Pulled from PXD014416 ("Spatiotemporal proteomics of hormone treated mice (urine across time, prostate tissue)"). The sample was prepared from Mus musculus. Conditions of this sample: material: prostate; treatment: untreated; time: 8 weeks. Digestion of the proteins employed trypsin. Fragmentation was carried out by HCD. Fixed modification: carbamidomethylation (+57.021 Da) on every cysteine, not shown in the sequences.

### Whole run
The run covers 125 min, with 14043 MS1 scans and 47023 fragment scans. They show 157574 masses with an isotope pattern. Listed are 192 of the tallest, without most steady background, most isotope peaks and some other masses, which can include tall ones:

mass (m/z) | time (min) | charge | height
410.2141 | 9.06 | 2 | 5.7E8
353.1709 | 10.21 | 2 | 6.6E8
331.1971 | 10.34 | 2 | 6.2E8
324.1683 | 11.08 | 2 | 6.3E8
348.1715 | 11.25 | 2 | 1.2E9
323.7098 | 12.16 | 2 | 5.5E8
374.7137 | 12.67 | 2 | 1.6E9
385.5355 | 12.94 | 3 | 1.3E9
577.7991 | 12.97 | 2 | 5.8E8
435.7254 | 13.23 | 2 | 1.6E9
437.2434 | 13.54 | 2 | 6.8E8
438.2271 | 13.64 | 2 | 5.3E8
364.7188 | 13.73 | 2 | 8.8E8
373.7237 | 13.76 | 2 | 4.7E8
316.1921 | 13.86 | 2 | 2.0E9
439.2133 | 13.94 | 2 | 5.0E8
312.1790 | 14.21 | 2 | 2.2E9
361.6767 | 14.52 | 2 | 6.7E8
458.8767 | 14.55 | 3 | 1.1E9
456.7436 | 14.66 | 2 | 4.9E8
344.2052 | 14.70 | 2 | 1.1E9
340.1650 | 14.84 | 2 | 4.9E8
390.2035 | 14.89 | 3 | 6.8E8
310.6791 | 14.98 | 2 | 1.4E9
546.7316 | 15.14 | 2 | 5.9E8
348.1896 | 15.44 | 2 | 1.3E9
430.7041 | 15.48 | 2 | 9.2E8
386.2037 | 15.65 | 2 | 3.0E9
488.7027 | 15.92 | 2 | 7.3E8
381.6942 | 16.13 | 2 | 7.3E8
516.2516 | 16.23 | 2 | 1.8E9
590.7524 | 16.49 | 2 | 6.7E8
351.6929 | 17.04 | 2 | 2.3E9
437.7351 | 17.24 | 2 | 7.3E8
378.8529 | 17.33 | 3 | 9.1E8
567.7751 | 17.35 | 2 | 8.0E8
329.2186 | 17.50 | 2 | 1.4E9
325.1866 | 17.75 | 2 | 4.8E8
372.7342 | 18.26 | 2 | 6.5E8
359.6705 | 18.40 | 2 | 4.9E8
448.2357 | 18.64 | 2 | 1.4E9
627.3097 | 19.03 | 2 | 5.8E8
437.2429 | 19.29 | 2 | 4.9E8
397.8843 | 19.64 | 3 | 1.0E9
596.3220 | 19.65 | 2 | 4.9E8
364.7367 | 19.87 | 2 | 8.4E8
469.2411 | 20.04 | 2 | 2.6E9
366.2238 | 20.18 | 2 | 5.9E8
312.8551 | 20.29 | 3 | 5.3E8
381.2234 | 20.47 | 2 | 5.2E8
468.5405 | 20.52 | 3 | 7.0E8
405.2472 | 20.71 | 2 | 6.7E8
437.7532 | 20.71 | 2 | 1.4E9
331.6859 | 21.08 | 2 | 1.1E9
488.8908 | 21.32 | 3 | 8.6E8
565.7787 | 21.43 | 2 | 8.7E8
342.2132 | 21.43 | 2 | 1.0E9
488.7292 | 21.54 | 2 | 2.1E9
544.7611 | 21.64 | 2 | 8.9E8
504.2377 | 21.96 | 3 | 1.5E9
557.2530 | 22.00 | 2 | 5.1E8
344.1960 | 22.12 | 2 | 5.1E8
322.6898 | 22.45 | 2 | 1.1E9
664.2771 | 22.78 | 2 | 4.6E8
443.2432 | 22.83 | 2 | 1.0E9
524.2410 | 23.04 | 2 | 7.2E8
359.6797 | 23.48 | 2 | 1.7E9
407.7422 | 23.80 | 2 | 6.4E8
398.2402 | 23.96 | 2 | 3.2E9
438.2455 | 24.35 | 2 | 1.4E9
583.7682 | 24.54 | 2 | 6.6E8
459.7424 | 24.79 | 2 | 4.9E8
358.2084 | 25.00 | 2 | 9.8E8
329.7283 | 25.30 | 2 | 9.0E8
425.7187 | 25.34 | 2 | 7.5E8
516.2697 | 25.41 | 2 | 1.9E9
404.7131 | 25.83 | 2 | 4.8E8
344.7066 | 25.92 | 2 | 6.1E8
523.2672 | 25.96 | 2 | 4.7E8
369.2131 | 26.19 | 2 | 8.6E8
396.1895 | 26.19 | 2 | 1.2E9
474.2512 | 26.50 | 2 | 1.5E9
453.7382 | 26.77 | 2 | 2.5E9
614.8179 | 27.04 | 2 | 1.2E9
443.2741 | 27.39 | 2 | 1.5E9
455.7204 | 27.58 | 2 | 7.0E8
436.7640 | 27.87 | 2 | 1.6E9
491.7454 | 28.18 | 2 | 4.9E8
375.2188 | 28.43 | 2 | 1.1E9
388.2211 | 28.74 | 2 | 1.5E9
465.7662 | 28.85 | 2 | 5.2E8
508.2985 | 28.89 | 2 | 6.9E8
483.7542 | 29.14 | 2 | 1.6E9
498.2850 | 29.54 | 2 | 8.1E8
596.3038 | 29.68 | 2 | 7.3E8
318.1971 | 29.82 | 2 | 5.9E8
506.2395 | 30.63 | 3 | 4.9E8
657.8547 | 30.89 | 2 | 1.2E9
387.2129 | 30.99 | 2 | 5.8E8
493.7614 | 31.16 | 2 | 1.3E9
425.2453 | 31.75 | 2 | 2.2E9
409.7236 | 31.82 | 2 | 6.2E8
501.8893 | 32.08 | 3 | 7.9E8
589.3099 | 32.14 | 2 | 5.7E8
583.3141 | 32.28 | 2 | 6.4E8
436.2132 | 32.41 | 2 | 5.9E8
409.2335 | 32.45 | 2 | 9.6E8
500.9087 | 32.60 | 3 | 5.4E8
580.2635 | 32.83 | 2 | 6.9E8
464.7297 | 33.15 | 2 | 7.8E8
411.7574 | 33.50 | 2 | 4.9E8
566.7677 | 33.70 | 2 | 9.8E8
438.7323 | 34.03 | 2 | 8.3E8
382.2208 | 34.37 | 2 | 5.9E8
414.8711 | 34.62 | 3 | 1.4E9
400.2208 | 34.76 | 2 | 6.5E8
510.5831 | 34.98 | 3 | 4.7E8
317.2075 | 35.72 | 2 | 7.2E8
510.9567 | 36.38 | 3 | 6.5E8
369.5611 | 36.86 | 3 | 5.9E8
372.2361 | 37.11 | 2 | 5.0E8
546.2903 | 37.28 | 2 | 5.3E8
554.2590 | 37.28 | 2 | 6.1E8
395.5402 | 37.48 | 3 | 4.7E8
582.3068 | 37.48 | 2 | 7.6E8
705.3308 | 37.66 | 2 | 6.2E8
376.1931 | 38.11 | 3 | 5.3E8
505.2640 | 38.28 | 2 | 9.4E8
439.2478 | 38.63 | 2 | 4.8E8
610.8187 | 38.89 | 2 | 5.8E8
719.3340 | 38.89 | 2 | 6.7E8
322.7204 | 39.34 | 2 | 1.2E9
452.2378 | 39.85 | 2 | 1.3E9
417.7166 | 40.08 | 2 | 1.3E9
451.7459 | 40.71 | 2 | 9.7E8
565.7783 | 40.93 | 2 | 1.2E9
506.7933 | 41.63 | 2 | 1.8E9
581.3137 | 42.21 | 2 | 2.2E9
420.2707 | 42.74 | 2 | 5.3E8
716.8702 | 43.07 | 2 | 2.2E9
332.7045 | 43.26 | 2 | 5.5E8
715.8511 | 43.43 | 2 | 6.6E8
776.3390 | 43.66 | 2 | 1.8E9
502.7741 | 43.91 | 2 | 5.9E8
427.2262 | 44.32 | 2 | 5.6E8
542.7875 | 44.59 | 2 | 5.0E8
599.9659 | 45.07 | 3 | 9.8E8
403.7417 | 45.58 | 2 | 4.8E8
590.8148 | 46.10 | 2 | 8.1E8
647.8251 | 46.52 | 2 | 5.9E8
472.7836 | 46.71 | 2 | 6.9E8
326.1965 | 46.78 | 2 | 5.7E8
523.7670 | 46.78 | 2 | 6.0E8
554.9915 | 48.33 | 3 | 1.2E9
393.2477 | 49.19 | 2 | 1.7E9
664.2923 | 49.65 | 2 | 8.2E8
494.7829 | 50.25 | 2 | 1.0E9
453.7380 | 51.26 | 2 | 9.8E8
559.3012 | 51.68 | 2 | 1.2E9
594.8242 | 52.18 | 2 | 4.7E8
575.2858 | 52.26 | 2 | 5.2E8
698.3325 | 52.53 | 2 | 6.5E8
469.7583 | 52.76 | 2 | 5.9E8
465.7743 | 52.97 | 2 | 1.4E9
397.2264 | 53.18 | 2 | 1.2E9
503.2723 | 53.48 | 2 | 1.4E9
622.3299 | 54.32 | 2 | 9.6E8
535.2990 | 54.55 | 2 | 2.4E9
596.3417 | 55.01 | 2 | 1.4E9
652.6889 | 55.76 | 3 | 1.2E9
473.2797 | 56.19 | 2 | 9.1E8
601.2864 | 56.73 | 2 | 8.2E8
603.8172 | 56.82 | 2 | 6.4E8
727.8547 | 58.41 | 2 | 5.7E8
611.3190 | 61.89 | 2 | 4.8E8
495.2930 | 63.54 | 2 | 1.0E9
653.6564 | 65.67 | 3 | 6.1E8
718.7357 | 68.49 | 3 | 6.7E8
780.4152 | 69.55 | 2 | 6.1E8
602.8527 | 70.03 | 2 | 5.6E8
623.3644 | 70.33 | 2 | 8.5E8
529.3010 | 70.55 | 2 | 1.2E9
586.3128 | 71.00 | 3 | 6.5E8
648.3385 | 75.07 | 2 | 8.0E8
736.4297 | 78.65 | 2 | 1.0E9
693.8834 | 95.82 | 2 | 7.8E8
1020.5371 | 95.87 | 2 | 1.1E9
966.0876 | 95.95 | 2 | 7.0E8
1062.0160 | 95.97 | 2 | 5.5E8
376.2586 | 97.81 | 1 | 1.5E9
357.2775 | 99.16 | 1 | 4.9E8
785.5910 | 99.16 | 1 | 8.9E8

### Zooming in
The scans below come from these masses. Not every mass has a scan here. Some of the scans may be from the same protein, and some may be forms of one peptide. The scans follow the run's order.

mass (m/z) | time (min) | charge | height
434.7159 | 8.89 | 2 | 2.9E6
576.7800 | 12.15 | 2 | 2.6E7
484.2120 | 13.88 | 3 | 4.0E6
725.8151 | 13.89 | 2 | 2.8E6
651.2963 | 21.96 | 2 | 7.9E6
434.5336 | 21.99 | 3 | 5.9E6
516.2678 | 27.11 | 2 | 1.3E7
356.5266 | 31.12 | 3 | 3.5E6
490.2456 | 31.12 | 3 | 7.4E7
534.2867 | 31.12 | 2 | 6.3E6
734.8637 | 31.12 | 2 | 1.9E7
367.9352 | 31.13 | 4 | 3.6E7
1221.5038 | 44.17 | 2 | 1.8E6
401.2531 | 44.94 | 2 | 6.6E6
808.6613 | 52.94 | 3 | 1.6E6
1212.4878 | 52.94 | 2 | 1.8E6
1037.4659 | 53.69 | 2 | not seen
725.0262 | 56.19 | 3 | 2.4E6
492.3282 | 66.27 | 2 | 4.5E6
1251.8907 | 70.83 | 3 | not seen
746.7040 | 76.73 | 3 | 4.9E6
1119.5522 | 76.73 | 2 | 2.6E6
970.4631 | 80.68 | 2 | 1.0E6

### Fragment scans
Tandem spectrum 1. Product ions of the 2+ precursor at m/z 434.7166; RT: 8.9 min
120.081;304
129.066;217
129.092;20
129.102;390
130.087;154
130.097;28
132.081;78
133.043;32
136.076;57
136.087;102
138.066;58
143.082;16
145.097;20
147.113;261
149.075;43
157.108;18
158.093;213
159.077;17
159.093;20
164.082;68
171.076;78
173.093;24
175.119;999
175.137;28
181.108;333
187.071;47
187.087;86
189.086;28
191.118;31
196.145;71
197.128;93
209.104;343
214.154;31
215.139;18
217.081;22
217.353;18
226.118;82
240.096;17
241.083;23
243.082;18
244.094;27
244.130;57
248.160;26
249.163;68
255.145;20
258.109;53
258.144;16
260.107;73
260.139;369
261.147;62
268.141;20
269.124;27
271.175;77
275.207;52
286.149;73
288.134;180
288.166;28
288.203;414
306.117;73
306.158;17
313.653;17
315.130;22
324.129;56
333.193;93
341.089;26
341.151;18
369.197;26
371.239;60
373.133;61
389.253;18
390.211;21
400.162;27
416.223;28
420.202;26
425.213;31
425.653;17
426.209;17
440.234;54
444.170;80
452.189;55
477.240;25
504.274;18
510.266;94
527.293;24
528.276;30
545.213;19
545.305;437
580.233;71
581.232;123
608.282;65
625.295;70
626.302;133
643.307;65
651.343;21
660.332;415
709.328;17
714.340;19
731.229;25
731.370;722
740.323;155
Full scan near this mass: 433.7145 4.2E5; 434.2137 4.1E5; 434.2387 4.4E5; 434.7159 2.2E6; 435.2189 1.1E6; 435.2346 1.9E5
Peak labels: {"y1": 175.119, "y6": 731.370, "y4": 545.305, "y5": 660.332, "y2": 288.203, "b2": 209.104, "a2": 181.108, "y1-17": 158.093, "b5": 581.232, "int(ADQE)": 444.170, "y2-17": 271.175, "b3-18": 306.117, "y5-17": 643.307, "int(DQE)": 373.133, "b3": 324.129, "b4": 452.189, "int(QE)": 258.109, "int(AD)": 187.071, "y4-17": 528.276, "int(DQ)": 244.094, "y4-18": 527.293, "int(ADQ)": 315.130, "y6-17": 714.340, "y1-18": 157.108, "int(QE-18)": 240.096, "precursor-17^2+": 426.209, "int(AD-28)": 159.077}
Top hit: HADQEIR [near certain]
Looks chimeric with: CTMSQSR, 2+, precursor 435.18. Ions: y3 390.211, y4 477.240, y5 608.282, y6 709.328

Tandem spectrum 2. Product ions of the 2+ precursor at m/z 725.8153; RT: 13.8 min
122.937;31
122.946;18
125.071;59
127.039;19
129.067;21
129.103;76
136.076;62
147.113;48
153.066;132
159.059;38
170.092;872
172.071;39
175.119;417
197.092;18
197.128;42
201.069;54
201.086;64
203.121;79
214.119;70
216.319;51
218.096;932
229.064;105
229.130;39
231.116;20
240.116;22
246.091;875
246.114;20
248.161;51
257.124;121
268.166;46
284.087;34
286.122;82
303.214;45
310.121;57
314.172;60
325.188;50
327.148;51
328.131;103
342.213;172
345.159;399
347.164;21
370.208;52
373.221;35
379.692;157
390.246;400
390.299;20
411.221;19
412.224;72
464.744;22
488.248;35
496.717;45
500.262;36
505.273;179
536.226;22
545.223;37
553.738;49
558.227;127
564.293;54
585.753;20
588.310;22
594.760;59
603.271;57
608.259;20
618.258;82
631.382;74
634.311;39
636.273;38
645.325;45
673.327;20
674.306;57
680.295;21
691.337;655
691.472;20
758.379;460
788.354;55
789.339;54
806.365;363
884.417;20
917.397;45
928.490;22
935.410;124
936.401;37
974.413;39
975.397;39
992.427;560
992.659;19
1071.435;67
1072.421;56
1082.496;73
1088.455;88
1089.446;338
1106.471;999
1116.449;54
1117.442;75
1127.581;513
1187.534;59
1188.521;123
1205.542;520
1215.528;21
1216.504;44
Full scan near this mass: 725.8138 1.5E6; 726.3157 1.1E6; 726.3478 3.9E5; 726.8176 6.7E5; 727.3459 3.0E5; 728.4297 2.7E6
Peak labels: {"y10": 1106.471, "a2": 218.096, "b2": 246.091, "y6": 691.337, "y9": 992.427, "y11": 1205.542, "y1": 175.119, "y3": 390.246, "b3": 345.159, "y7": 806.365, "y10-17": 1089.446, "y4": 505.273, "y8": 935.410, "y11-17": 1188.521, "b2-17": 229.064, "b3-17": 328.131, "y10-18": 1088.455, "int(MV-28)": 203.121, "int(VN)": 214.119, "y11-17^2+": 594.760, "y11-18": 1187.534, "y11^2+": 603.271, "y6-17": 674.306, "y7-18": 788.354, "y7-17": 789.339, "b3-18": 327.148, "y10^2+": 553.738, "y8-18": 917.397, "y2": 303.214, "y9^2+": 496.717, "y5": 634.311, "int(NG)": 172.071, "y9-17": 975.397, "y9-18": 974.413, "y10-17^2+": 545.223, "y4-17": 488.248, "y3-17": 373.221, "int(MV)": 231.116, "y6-18": 673.327}
Top hit: NMVNGEDGEDSKR [near certain]

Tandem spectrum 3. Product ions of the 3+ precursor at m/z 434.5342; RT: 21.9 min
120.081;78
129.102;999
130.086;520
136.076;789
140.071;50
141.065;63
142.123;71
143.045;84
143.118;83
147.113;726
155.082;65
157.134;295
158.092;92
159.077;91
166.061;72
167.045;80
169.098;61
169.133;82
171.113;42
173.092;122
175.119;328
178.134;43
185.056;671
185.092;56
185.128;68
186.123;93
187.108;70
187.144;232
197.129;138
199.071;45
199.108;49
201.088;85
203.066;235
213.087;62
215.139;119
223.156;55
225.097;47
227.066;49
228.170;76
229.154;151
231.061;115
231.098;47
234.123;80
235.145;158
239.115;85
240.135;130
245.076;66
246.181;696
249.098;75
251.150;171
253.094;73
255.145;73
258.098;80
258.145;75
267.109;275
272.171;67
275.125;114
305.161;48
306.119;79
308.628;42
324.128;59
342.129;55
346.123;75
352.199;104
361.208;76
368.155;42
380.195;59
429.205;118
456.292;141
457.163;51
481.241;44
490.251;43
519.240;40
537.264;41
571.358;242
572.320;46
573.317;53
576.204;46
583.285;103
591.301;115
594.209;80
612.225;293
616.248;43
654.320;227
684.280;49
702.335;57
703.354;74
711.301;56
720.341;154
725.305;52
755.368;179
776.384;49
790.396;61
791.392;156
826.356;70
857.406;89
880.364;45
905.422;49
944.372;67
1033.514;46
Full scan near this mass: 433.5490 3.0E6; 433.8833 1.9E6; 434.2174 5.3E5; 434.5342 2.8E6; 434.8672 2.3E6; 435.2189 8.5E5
Peak labels: {"y1-18": 129.102, "y1": 147.113, "y2": 246.181, "y1-17": 130.086, "a2": 203.066, "y6": 720.341, "y2-17": 229.154, "y7^2+": 429.205, "y5": 591.301, "b2": 231.061, "int(TLH)": 352.199, "y7": 857.406, "y3": 361.208, "y2-18": 228.170, "int(TED)": 346.123, "int(LHE)": 380.195, "y6-18": 702.335, "b6": 711.301, "int(TLHE)": 481.241, "y4": 490.251, "int(HET)": 368.155}
Top hit: DDTLHETEDVK [near certain]
Looks chimeric with: YVAEIEKEKEENEK, 4+, precursor 435.22. Ions: y4 519.240, y6 776.384, y7 905.422, y8 1033.514

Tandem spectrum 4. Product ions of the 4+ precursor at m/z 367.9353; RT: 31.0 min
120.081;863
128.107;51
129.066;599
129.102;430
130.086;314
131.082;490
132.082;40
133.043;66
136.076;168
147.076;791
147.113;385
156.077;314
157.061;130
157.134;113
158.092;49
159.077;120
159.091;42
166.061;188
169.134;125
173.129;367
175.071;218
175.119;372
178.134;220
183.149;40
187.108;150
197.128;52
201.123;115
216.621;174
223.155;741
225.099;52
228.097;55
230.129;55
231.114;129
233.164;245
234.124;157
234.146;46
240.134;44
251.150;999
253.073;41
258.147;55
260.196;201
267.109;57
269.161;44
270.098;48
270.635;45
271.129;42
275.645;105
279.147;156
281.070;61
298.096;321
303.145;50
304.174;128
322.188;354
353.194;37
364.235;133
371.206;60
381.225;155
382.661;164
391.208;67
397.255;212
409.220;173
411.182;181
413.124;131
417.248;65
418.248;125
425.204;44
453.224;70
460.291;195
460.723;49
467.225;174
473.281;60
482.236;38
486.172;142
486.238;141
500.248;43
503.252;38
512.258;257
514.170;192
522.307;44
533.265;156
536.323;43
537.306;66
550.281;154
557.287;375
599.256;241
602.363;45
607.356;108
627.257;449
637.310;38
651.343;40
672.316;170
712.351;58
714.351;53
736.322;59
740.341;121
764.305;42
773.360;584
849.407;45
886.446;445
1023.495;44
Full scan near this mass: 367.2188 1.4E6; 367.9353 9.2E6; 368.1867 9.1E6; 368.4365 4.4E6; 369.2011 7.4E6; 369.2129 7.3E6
Peak labels: {"a2": 147.076, "y6": 773.360, "y7": 886.446, "y1-18": 129.102, "y1": 147.113, "y4": 557.287, "int(ALH)": 322.188, "y1-17": 130.086, "y8^2+": 512.258, "b2": 175.071, "y3": 397.255, "y2": 260.196, "int(TDCH)": 514.170, "int(CHL)": 411.182, "int(HITD)": 467.225, "int(SALH)": 409.220, "y5": 672.316, "y4^2+": 279.147, "int(LHI)": 364.235, "int(DCH)": 413.124, "b2-18": 157.061, "imm(C(cam))": 133.043, "y4-17^2+": 270.635, "y8": 1023.495, "y8-18^2+": 503.252}
Top hit: SSSALHITDCHLK [near certain]

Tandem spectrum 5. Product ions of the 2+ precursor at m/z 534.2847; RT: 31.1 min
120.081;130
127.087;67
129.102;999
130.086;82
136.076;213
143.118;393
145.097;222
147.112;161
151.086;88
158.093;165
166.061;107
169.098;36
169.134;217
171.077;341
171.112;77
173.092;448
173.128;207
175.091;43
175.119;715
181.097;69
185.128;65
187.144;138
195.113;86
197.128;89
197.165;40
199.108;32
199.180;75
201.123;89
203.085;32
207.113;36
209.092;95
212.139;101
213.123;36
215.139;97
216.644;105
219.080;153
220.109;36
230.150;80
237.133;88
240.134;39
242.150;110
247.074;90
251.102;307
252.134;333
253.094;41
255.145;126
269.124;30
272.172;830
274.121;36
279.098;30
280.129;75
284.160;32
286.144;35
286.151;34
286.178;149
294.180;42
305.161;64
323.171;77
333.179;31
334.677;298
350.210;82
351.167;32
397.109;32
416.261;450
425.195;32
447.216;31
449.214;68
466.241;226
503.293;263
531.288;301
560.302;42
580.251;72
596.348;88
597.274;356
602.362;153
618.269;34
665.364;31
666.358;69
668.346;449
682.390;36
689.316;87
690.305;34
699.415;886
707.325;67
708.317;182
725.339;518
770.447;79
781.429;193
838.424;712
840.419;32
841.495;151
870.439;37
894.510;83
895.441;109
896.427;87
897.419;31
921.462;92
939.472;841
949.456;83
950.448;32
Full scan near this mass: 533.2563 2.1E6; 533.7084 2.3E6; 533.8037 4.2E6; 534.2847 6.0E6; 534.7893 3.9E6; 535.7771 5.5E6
Peak labels: {"y8": 939.472, "y1": 175.119, "y7": 838.424, "y6": 725.339, "y4": 466.241, "y6-17": 708.317, "y1-17": 158.093, "imm(F)": 120.081, "b2-18": 212.139, "y8-18": 921.462, "b2": 230.150, "y5-17": 580.251, "y4-17": 449.214, "y6-18": 707.325, "y2-17": 305.161, "b2-17": 213.123}
Top hit: KTIQMGSFR [near certain]
Looks chimeric with: TALIHDGLAR, 2+, precursor 533.80. Ions: b2 173.092, b3 286.178, y4 416.261, y5 531.288, y6 668.346, y7 781.429, y8 894.510

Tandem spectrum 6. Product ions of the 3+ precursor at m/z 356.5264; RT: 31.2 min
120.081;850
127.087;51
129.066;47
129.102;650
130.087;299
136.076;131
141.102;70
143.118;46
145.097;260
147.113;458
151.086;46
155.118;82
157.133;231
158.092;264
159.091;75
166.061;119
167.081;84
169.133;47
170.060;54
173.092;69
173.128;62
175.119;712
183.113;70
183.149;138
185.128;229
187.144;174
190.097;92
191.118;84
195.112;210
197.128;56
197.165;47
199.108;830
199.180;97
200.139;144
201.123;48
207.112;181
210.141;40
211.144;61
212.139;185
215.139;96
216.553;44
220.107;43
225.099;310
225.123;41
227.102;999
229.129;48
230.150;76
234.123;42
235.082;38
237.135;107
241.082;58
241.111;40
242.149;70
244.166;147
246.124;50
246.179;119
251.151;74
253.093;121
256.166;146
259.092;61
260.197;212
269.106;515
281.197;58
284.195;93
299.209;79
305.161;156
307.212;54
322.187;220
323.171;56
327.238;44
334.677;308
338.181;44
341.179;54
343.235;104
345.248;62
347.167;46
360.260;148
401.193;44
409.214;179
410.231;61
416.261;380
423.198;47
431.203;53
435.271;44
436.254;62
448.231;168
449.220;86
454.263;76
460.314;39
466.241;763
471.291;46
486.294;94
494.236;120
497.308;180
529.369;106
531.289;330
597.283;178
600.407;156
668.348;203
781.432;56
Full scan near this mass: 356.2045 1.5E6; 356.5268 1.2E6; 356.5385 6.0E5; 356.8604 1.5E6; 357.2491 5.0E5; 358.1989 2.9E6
Same neutral mass as scan 5, in a different charge state and at about the same time. Recurring here: scan 5's b2, y1 and y4.
Peak labels: {"imm(F)": 120.081, "y4": 466.241, "y1": 175.119, "y1-17": 158.092, "y2": 322.187, "b2-18": 212.139, "y3": 409.214, "y5": 597.283, "y4-18": 448.231, "y2-17": 305.161, "b3": 343.235, "b4-17": 454.263, "b2": 230.150, "b4": 471.291}
Top hit: KTIQMGSFR [near certain]
Looks chimeric with: TALIHDGLAR, 3+, precursor 356.20. Ions: b2 173.092, y4 416.261, y5 531.289, y6 668.348, y7 781.432

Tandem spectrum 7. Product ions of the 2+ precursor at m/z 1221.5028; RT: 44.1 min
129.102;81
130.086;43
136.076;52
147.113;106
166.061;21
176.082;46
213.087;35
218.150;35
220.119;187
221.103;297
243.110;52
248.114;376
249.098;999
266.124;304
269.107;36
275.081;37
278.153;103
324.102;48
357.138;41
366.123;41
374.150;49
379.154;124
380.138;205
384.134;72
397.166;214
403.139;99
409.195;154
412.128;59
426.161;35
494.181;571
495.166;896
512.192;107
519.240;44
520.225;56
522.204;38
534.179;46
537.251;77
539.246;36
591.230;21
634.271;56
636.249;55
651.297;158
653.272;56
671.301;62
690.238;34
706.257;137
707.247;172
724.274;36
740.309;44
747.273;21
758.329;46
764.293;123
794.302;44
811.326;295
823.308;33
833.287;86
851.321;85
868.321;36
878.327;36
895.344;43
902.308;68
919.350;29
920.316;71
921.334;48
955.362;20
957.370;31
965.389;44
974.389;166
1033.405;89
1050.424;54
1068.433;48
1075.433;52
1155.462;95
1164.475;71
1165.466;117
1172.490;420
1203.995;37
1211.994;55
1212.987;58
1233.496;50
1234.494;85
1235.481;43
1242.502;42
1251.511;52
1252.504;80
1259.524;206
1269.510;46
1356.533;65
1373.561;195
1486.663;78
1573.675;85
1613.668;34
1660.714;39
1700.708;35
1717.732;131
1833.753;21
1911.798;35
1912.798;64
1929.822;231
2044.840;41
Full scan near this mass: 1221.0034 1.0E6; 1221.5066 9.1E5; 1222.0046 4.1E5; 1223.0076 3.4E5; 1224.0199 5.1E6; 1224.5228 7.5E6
Peak labels: {"b2-17": 249.098, "b4-17": 495.166, "b4-18": 494.181, "y9": 1172.490, "b2-18": 248.114, "b2": 266.124, "y6": 811.326, "y17": 1929.822, "b3": 397.166, "y10": 1259.524, "b3-17": 380.138, "y11": 1373.561, "b6-17": 707.247, "y7": 974.389, "y5": 651.297, "y3": 409.195, "b6-18": 706.257, "y15": 1717.732, "b3-18": 379.154, "b11-17": 1165.466, "b4": 512.192, "y1": 147.113, "y2": 278.153, "int(CNQ)": 403.139, "y9-17": 1155.462, "y13": 1573.675, "y1-18": 129.102, "b12-17": 1252.504, "y12": 1486.663, "y4": 537.251, "int(HMD)": 384.134, "b11-18": 1164.475, "y11-17": 1356.533, "y17-17": 1912.798, "y5-17": 634.271, "y4-17": 520.225, "precursor-18^2+": 1211.994, "b10-18": 1050.424, "imm(Y)": 136.076, "int(NQ)": 243.110, "y8": 1075.433, "b12-18": 1251.511, "int(NQM)": 374.150, "int(YC)": 324.102, "b10": 1068.433, "b12": 1269.510, "int(CNQM)": 534.179, "y6-17": 794.302, "y4-18": 519.240, "y1-17": 130.086, "y10-17": 1242.502, "y18": 2044.840, "int(PDGS)": 357.138, "y14": 1660.714, "int(PTYC)": 522.204, "int(CN)": 275.081, "int(HM)": 269.107, "b6": 724.274, "b8": 868.321, "int(DP)": 213.087, "y15-17": 1700.708, "y17-18": 1911.798, "b15-17": 1613.668, "y7-17": 957.370, "b5-18": 591.230, "b9": 955.362}
Top hit: QHMDPDGSSINSPTYCNQMMK with an M+1 precursor [near certain]

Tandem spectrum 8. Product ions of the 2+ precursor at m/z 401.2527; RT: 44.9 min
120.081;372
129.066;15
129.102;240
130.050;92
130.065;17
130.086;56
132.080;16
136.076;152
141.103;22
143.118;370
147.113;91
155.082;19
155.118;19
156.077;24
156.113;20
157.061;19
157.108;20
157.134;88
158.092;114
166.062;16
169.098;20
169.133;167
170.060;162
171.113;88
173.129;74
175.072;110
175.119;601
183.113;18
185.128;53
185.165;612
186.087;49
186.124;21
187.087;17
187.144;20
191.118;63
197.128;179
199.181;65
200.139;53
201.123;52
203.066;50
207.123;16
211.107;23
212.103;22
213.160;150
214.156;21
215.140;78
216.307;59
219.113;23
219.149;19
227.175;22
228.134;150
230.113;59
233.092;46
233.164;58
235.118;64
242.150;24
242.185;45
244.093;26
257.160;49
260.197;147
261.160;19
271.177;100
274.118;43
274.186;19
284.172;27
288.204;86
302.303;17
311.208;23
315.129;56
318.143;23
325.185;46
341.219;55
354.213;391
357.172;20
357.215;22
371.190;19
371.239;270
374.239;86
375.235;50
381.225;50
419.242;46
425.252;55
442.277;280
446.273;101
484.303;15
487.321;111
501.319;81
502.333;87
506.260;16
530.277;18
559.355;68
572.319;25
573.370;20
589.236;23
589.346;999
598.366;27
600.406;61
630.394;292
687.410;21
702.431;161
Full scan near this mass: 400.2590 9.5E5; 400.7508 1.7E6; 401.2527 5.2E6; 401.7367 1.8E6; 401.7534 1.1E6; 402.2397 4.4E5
Peak labels: {"y5": 589.346, "a2": 185.165, "y1": 175.119, "y3-17": 354.213, "imm(F)": 120.081, "y4": 442.277, "y3": 371.239, "int(PV)": 197.128, "int(PV-28)": 169.133, "y6": 702.431, "b2": 213.160, "y1-17": 158.092, "int(FA-28)": 191.118, "int(LF-28)": 233.164, "y4-17": 425.252, "y2-17": 257.160, "y5-17": 572.319, "int(FA)": 219.113, "int(AP-28)": 141.103, "y1-18": 157.108, "int(AP)": 169.098, "y2": 274.186, "int(LF)": 261.160}
Top hit: VLFAPVR [near certain]

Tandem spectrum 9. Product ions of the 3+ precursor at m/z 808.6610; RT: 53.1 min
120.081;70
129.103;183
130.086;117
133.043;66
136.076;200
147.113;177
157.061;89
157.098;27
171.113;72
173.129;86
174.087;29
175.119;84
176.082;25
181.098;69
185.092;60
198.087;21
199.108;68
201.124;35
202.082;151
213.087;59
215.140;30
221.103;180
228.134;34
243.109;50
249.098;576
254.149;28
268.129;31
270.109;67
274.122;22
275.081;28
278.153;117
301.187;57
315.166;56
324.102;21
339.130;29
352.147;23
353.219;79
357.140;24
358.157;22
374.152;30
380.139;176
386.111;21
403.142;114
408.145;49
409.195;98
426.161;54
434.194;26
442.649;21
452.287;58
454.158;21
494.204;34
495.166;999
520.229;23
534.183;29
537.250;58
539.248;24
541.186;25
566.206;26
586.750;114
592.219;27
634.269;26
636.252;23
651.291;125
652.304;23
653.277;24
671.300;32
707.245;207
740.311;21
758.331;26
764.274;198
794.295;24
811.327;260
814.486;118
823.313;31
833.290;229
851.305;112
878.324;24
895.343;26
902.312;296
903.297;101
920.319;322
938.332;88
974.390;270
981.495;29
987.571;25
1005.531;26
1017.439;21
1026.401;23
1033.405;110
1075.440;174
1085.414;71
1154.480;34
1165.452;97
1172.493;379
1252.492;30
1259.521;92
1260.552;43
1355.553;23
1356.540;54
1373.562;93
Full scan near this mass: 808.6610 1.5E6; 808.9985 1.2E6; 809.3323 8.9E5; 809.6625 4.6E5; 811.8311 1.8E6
Peak labels: {"b4": 495.166, "b2": 249.098, "y9": 1172.493, "b9-18": 920.319, "y7": 974.390, "y6": 811.327, "b8-18": 833.290, "b6": 707.245, "imm(Y)": 136.076, "b7": 764.274, "y1-18": 129.103, "a2": 221.103, "y1": 147.113, "b3": 380.139, "y8": 1075.440, "int(NS)": 202.082, "y5": 651.291, "y2": 278.153, "y1-17": 130.086, "int(CNQ)": 403.142, "y9^2+": 586.750, "b8": 851.305, "b10-18": 1033.405, "y3": 409.195, "b11": 1165.452, "y11": 1373.562, "y10": 1259.521, "b9": 938.332, "int(SI-28)": 173.129, "int(PT-28)": 171.113, "int(PT-18)": 181.098, "int(PT)": 199.108, "int(PDG)": 270.109, "imm(C(cam))": 133.043, "int(SP)": 185.092, "int(DP)": 213.087, "y4": 537.250, "int(SIN)": 315.166, "y11-17": 1356.540, "int(NQ)": 243.109, "int(SI)": 201.124, "int(IN)": 228.134, "y9-18": 1154.480, "int(NQM)": 374.152, "b12": 1252.492, "int(NS-28)": 174.087, "int(CNQM)": 534.183, "int(CN)": 275.081, "b5": 592.219, "int(SP-28)": 157.098, "y5-17": 634.269, "int(YCNQ)": 566.206, "int(PDGS)": 357.140, "y6-17": 794.295, "a3": 352.147, "y11-18": 1355.553, "y4-17": 520.229, "int(YC)": 324.102}
Top hit: [Gln->pyro-Glu]-QHMDPDGSSINSPTYCNQMMK [near certain]

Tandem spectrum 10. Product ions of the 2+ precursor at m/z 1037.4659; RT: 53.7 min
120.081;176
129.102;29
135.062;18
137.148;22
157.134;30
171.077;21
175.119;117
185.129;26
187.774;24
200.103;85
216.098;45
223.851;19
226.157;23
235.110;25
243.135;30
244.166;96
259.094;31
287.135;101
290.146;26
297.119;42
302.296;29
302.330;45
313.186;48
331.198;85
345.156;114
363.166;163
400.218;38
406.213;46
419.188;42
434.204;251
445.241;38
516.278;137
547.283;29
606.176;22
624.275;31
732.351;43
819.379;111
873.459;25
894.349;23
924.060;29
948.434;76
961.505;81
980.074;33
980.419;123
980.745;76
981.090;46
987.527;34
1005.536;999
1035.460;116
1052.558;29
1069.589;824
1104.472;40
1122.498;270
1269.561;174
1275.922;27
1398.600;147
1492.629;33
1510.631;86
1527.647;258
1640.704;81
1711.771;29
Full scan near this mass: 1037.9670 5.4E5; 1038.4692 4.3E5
Peak labels: {"y11": 1122.498, "y14": 1527.647, "b4": 434.204, "imm(F)": 120.081, "y12": 1269.561, "b3": 363.166, "y13": 1398.600, "y5": 516.278, "y10": 1035.460, "b3-18": 345.156, "y8": 819.379, "int(SQA)": 287.135, "y2": 244.166, "y14-17": 1510.631, "int(QA)": 200.103, "y3": 331.198, "y9": 948.434, "y3-18": 313.186, "int(SQ)": 216.098, "y7": 732.351, "y11-18": 1104.472, "y4": 445.241, "int(SQAI)": 400.218, "int(EE)": 259.094, "int(AI-28)": 157.134, "int(IE)": 243.135, "y16": 1711.771, "b5": 547.283, "y1-18": 129.102, "int(AI)": 185.129, "b2": 235.110, "y2-18": 226.157}
Top hit: FSQAIEEFSSESSEANSPK [near certain]

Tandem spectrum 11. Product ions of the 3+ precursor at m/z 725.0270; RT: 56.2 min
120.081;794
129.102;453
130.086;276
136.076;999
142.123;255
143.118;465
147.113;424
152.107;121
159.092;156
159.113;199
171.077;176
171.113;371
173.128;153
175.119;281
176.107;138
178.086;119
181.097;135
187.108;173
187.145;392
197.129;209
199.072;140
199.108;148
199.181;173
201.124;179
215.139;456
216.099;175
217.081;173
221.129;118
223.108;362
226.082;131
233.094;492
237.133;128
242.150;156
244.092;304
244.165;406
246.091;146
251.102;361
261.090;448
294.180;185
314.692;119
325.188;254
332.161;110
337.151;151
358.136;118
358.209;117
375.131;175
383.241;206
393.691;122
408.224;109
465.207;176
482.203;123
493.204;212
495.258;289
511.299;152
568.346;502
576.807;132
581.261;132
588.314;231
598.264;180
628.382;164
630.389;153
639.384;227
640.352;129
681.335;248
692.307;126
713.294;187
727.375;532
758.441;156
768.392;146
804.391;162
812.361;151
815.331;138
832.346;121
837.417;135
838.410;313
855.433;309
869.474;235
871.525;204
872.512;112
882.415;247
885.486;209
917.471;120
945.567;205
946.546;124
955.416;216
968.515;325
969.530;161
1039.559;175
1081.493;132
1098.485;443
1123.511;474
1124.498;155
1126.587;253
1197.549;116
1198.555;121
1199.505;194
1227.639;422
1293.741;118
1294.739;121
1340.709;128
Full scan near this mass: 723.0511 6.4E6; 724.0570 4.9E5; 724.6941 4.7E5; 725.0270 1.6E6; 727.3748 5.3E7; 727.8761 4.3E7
Peak labels: no assignments
Top hit: no peptide assigned

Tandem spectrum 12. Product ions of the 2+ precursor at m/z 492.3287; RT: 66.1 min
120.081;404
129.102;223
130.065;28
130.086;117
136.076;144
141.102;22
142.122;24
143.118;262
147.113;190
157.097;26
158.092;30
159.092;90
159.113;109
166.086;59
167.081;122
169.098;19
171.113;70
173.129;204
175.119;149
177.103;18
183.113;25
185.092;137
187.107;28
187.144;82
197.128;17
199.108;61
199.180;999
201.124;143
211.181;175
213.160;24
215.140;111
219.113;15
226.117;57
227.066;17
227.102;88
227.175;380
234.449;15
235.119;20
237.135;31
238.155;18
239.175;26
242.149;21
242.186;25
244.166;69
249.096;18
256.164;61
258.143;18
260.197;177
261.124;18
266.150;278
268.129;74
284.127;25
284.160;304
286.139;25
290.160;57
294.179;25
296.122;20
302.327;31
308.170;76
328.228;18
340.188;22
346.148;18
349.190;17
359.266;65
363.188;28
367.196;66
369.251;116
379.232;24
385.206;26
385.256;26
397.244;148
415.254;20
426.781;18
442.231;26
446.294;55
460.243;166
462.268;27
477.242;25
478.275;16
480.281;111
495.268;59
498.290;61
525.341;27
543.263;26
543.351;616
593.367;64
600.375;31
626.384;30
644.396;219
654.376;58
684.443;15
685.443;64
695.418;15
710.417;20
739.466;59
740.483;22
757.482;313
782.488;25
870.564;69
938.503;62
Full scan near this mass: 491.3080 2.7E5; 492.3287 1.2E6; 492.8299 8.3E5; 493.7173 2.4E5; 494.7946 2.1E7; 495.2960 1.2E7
Peak labels: {"a2": 199.180, "y5": 543.351, "b2": 227.175, "y7": 757.482, "int(PSV)": 284.160, "int(PSV-18)": 266.150, "y1-18": 129.102, "y6": 644.396, "y1": 147.113, "y2": 260.197, "int(PSVL)": 397.244, "y1-17": 130.086, "y4-17^2+": 215.140, "int(TPS-18)": 268.129, "y8": 870.564, "y3": 359.266, "y7-18": 739.466, "y4": 446.294, "y6-18": 626.384, "y5-18": 525.341, "int(TPSV)": 385.206, "int(TPS)": 286.139, "y2-18": 242.186, "y8-18^2+": 426.781}
Top hit: LLLTPSVLK [near certain]

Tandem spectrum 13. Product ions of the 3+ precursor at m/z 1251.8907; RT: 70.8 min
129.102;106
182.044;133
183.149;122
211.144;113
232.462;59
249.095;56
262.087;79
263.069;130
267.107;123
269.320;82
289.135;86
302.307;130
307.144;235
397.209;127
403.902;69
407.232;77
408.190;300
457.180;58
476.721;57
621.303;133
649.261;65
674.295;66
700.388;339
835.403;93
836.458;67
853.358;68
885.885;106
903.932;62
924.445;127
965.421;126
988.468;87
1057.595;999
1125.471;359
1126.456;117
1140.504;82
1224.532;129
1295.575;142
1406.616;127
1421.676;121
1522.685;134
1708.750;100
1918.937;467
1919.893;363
Peak labels: {"y17": 1918.937, "y9": 1125.471, "y3": 408.190, "y2": 307.144, "y11": 1295.575, "y13": 1522.685, "y5": 621.303, "b2": 263.069, "y10": 1224.532, "int(PLAD)": 397.209, "y12-17": 1406.616, "y8": 965.421, "y25^2+": 1421.676, "y1-18": 129.102, "y15": 1708.750, "b15^2+": 853.358}
Top hit: DM[Oxidation]TN[Deamidated]GSCKPVNTFVHEPLADVQAVCSQENVTCK with an M+1 precursor [very likely]

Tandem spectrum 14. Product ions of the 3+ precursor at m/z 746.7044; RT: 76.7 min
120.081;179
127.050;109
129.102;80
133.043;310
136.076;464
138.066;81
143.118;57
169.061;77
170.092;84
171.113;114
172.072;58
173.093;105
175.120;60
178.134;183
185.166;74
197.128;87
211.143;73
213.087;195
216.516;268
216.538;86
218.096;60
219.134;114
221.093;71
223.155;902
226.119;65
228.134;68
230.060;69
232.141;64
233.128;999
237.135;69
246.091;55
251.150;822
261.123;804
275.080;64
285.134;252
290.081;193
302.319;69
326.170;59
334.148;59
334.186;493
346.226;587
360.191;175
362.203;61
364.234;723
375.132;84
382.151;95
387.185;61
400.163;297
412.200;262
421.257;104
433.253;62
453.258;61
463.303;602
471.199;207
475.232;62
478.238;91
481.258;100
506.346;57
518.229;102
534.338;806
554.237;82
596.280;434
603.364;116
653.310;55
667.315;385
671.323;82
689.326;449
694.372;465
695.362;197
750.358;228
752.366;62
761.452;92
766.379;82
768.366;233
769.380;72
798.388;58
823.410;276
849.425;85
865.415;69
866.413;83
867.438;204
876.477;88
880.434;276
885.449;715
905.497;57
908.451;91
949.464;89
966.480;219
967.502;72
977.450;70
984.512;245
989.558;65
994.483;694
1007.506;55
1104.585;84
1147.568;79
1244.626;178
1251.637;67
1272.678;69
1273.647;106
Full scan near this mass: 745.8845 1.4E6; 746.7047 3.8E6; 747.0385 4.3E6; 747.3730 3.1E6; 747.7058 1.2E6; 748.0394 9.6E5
Peak labels: {"int(PY-28)": 233.128, "a2": 223.155, "b2": 251.150, "b5": 534.338, "int(PY)": 261.123, "b3": 364.234, "y8": 885.449, "b9": 994.483, "b4": 463.303, "b3-18": 346.226, "int(PVH)": 334.186, "b6": 694.372, "imm(Y)": 136.076, "y6": 689.326, "int(PVHFD)": 596.280, "int(PVHFDA)": 667.315, "imm(C(cam))": 133.043, "int(HFD)": 400.163, "b8": 880.434, "b7": 823.410, "int(HF)": 285.134, "y9": 984.512, "a9": 966.480, "int(HFDA)": 471.199, "y8-18": 867.438, "int(CE)": 290.081, "imm(F)": 120.081, "y11": 1244.626, "int(PYV)": 360.191, "y2": 219.134, "int(VA)": 171.113, "int(AT)": 173.093, "int(PVHF)": 481.258, "b16-18^2+": 908.451, "int(VP)": 197.128, "b14-18^2+": 766.379, "y6-18": 671.323, "y10": 1147.568, "b9-17": 977.450, "int(VH)": 237.135, "int(VPVH)": 433.253, "y4-18": 387.185, "int(GN)": 172.072, "int(VA-28)": 143.118, "a5": 506.346}
Top hit: HIIVACEGNPYVPVHFDATV [near certain]

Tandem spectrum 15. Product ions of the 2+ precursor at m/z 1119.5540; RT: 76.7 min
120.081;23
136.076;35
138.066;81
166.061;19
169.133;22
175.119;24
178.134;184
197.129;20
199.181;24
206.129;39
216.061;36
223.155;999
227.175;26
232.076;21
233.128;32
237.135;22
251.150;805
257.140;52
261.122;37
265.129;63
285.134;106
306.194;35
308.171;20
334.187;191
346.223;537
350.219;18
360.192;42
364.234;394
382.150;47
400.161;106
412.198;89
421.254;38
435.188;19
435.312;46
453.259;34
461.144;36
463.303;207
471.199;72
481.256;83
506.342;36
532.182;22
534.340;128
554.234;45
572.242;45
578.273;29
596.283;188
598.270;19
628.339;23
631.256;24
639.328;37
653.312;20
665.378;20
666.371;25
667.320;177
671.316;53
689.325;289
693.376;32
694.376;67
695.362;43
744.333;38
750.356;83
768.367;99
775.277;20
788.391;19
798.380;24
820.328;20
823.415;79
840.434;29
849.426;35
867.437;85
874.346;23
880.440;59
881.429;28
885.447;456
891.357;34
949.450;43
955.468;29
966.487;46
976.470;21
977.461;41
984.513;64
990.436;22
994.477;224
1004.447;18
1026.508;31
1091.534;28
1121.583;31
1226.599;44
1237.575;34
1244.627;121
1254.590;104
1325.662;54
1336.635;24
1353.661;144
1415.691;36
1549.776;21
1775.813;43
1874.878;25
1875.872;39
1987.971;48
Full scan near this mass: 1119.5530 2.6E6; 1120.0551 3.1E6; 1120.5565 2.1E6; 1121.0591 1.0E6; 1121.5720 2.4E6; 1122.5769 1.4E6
Same neutral mass as scan 14, at another charge and at about the same time. Shared peaks include scan 14's b6, b7, b8, b9, y6, y8, y9 and y11.
Peak labels: {"a2": 223.155, "b2": 251.150, "b3-18": 346.223, "y8": 885.447, "b3": 364.234, "y6": 689.325, "b9": 994.477, "b4": 463.303, "int(PVH)": 334.187, "int(PVHFD)": 596.283, "int(PVHFDA)": 667.320, "b12": 1353.661, "b5": 534.340, "y11": 1244.627, "int(HF)": 285.134, "int(HFD)": 400.161, "b11": 1254.590, "y8-18": 867.437, "int(PVHF)": 481.256, "b7": 823.415, "int(HFDA)": 471.199, "b6": 694.376, "y9": 984.513, "b8": 880.440, "a12": 1325.662, "y6-18": 671.316, "int(HF-28)": 257.140, "y18": 1987.971, "a9": 966.487, "a11": 1226.599, "y16": 1775.813, "int(PYV)": 360.192, "b9-17": 977.461, "y17 isotope": 1875.872, "int(PY)": 261.122, "a5": 506.342, "y13": 1415.691, "int(CEGN)": 461.144, "imm(Y)": 136.076, "b11-17": 1237.575, "int(PYVPVH)": 693.376, "int(PY-28)": 233.128, "b10": 1091.534, "int(II)": 227.175, "y17": 1874.878, "a6": 666.371, "int(II-28)": 199.181, "b12-17": 1336.635, "imm(F)": 120.081, "int(VH)": 237.135, "int(VP-28)": 169.133, "b9-18": 976.470, "b14": 1549.776, "int(AC)": 232.076, "int(VP)": 197.129, "int(FDAT)": 435.188, "y7": 788.391}
Top hit: HIIVACEGNPYVPVHFDATV [near certain]

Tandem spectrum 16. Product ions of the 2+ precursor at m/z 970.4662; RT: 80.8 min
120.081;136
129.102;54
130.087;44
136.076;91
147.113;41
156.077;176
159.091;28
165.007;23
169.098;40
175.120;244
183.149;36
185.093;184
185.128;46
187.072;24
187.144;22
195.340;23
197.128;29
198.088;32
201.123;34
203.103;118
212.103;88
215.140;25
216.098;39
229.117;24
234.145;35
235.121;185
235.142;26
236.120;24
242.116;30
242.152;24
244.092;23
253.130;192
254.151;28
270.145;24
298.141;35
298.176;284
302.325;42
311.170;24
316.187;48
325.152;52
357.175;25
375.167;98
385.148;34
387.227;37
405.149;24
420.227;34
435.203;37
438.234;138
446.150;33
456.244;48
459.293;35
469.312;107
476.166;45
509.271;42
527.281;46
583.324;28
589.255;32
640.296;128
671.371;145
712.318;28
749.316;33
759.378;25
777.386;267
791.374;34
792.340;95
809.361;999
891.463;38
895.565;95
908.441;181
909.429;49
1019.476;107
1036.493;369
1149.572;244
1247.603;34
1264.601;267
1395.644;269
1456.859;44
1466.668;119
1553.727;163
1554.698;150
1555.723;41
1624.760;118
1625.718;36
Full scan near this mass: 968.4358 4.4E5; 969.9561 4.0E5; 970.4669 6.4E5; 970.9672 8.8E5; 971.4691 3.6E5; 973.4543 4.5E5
Peak labels: {"y6": 809.361, "y8": 1036.493, "b3-18": 298.176, "y11": 1395.644, "y10": 1264.601, "y9": 1149.572, "y1": 175.120, "b2-18": 185.093, "y7": 908.441, "y13": 1553.727, "y12": 1466.668, "y14": 1624.760, "b2": 203.103, "y8-17": 1019.476, "int(PYN)": 375.167, "y6-17": 792.340, "imm(Y)": 136.076, "b3": 316.187, "b5-18": 456.244, "int(LA)": 185.128, "b6-18": 527.281, "y3": 435.203, "b4": 387.227, "int(DI-28)": 201.123, "b8": 791.374, "int(VP)": 197.128, "y5": 712.318, "int(DIQ)": 357.175, "int(TL)": 215.140, "int(DI)": 229.117, "int(SAMD)": 405.149, "int(IQ)": 242.152, "int(TL-28)": 187.144}
Top hit: TTLASAMDIQVPYNMER [near certain]

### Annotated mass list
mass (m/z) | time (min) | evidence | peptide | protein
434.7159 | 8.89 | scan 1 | HADQEIR | Mvp
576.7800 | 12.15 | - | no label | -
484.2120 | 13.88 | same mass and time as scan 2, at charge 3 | NMVNGEDGEDSKR | Svs6
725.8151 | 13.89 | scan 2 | NMVNGEDGEDSKR | Svs6
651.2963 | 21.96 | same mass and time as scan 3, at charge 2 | DDTLHETEDVK | Uqcrb
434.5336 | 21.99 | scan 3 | DDTLHETEDVK | Uqcrb
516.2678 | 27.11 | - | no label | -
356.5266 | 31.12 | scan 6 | KTIQMGSFR | Cnpy2
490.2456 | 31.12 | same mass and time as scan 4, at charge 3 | SSSALHITDCHLK | Rnase1
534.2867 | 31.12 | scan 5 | KTIQMGSFR | Cnpy2
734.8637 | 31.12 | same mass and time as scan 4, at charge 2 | SSSALHITDCHLK | Rnase1
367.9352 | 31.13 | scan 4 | SSSALHITDCHLK | Rnase1
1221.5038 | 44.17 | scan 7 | QHMDPDGSSINSPTYCNQMMK with an M+1 precursor | Rnase1
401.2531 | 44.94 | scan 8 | VLFAPVR | Mvp
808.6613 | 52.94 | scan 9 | [Gln->pyro-Glu]-QHMDPDGSSINSPTYCNQMMK | Rnase1
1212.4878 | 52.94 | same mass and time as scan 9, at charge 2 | [Gln->pyro-Glu]-QHMDPDGSSINSPTYCNQMMK | Rnase1
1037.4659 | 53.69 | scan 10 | FSQAIEEFSSESSEANSPK | Svs6
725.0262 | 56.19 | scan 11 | no label | -
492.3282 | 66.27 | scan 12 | LLLTPSVLK | Derl3
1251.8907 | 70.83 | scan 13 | DM[Oxidation]TN[Deamidated]GSCKPVNTFVHEPLADVQAVCSQENVTCK with an M+1 precursor | Rnase1
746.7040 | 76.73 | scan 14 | HIIVACEGNPYVPVHFDATV | Rnase1
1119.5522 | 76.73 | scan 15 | HIIVACEGNPYVPVHFDATV | Rnase1
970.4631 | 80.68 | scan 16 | TTLASAMDIQVPYNMER | Thnsl2

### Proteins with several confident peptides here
- Scans 1 and 8: 2 peptides of Major vault protein (Mvp, Q9EQK5). These scans cover residues 43-49 and 85-91 of its 861 residues.
- Scans 2 and 10: 2 peptides of Seminal vesicle secretory protein 6 (Svs6, Q64356). These scans cover residues 28-46 and 62-74 of its 99 residues.
- Scans 4, 7, 9, 13, 14 and 15: 4 peptides of Ribonuclease pancreatic (Rnase1, P00683). These scans cover residues 36-56, 59-91, 100-112 and 130-149 of its 149 residues.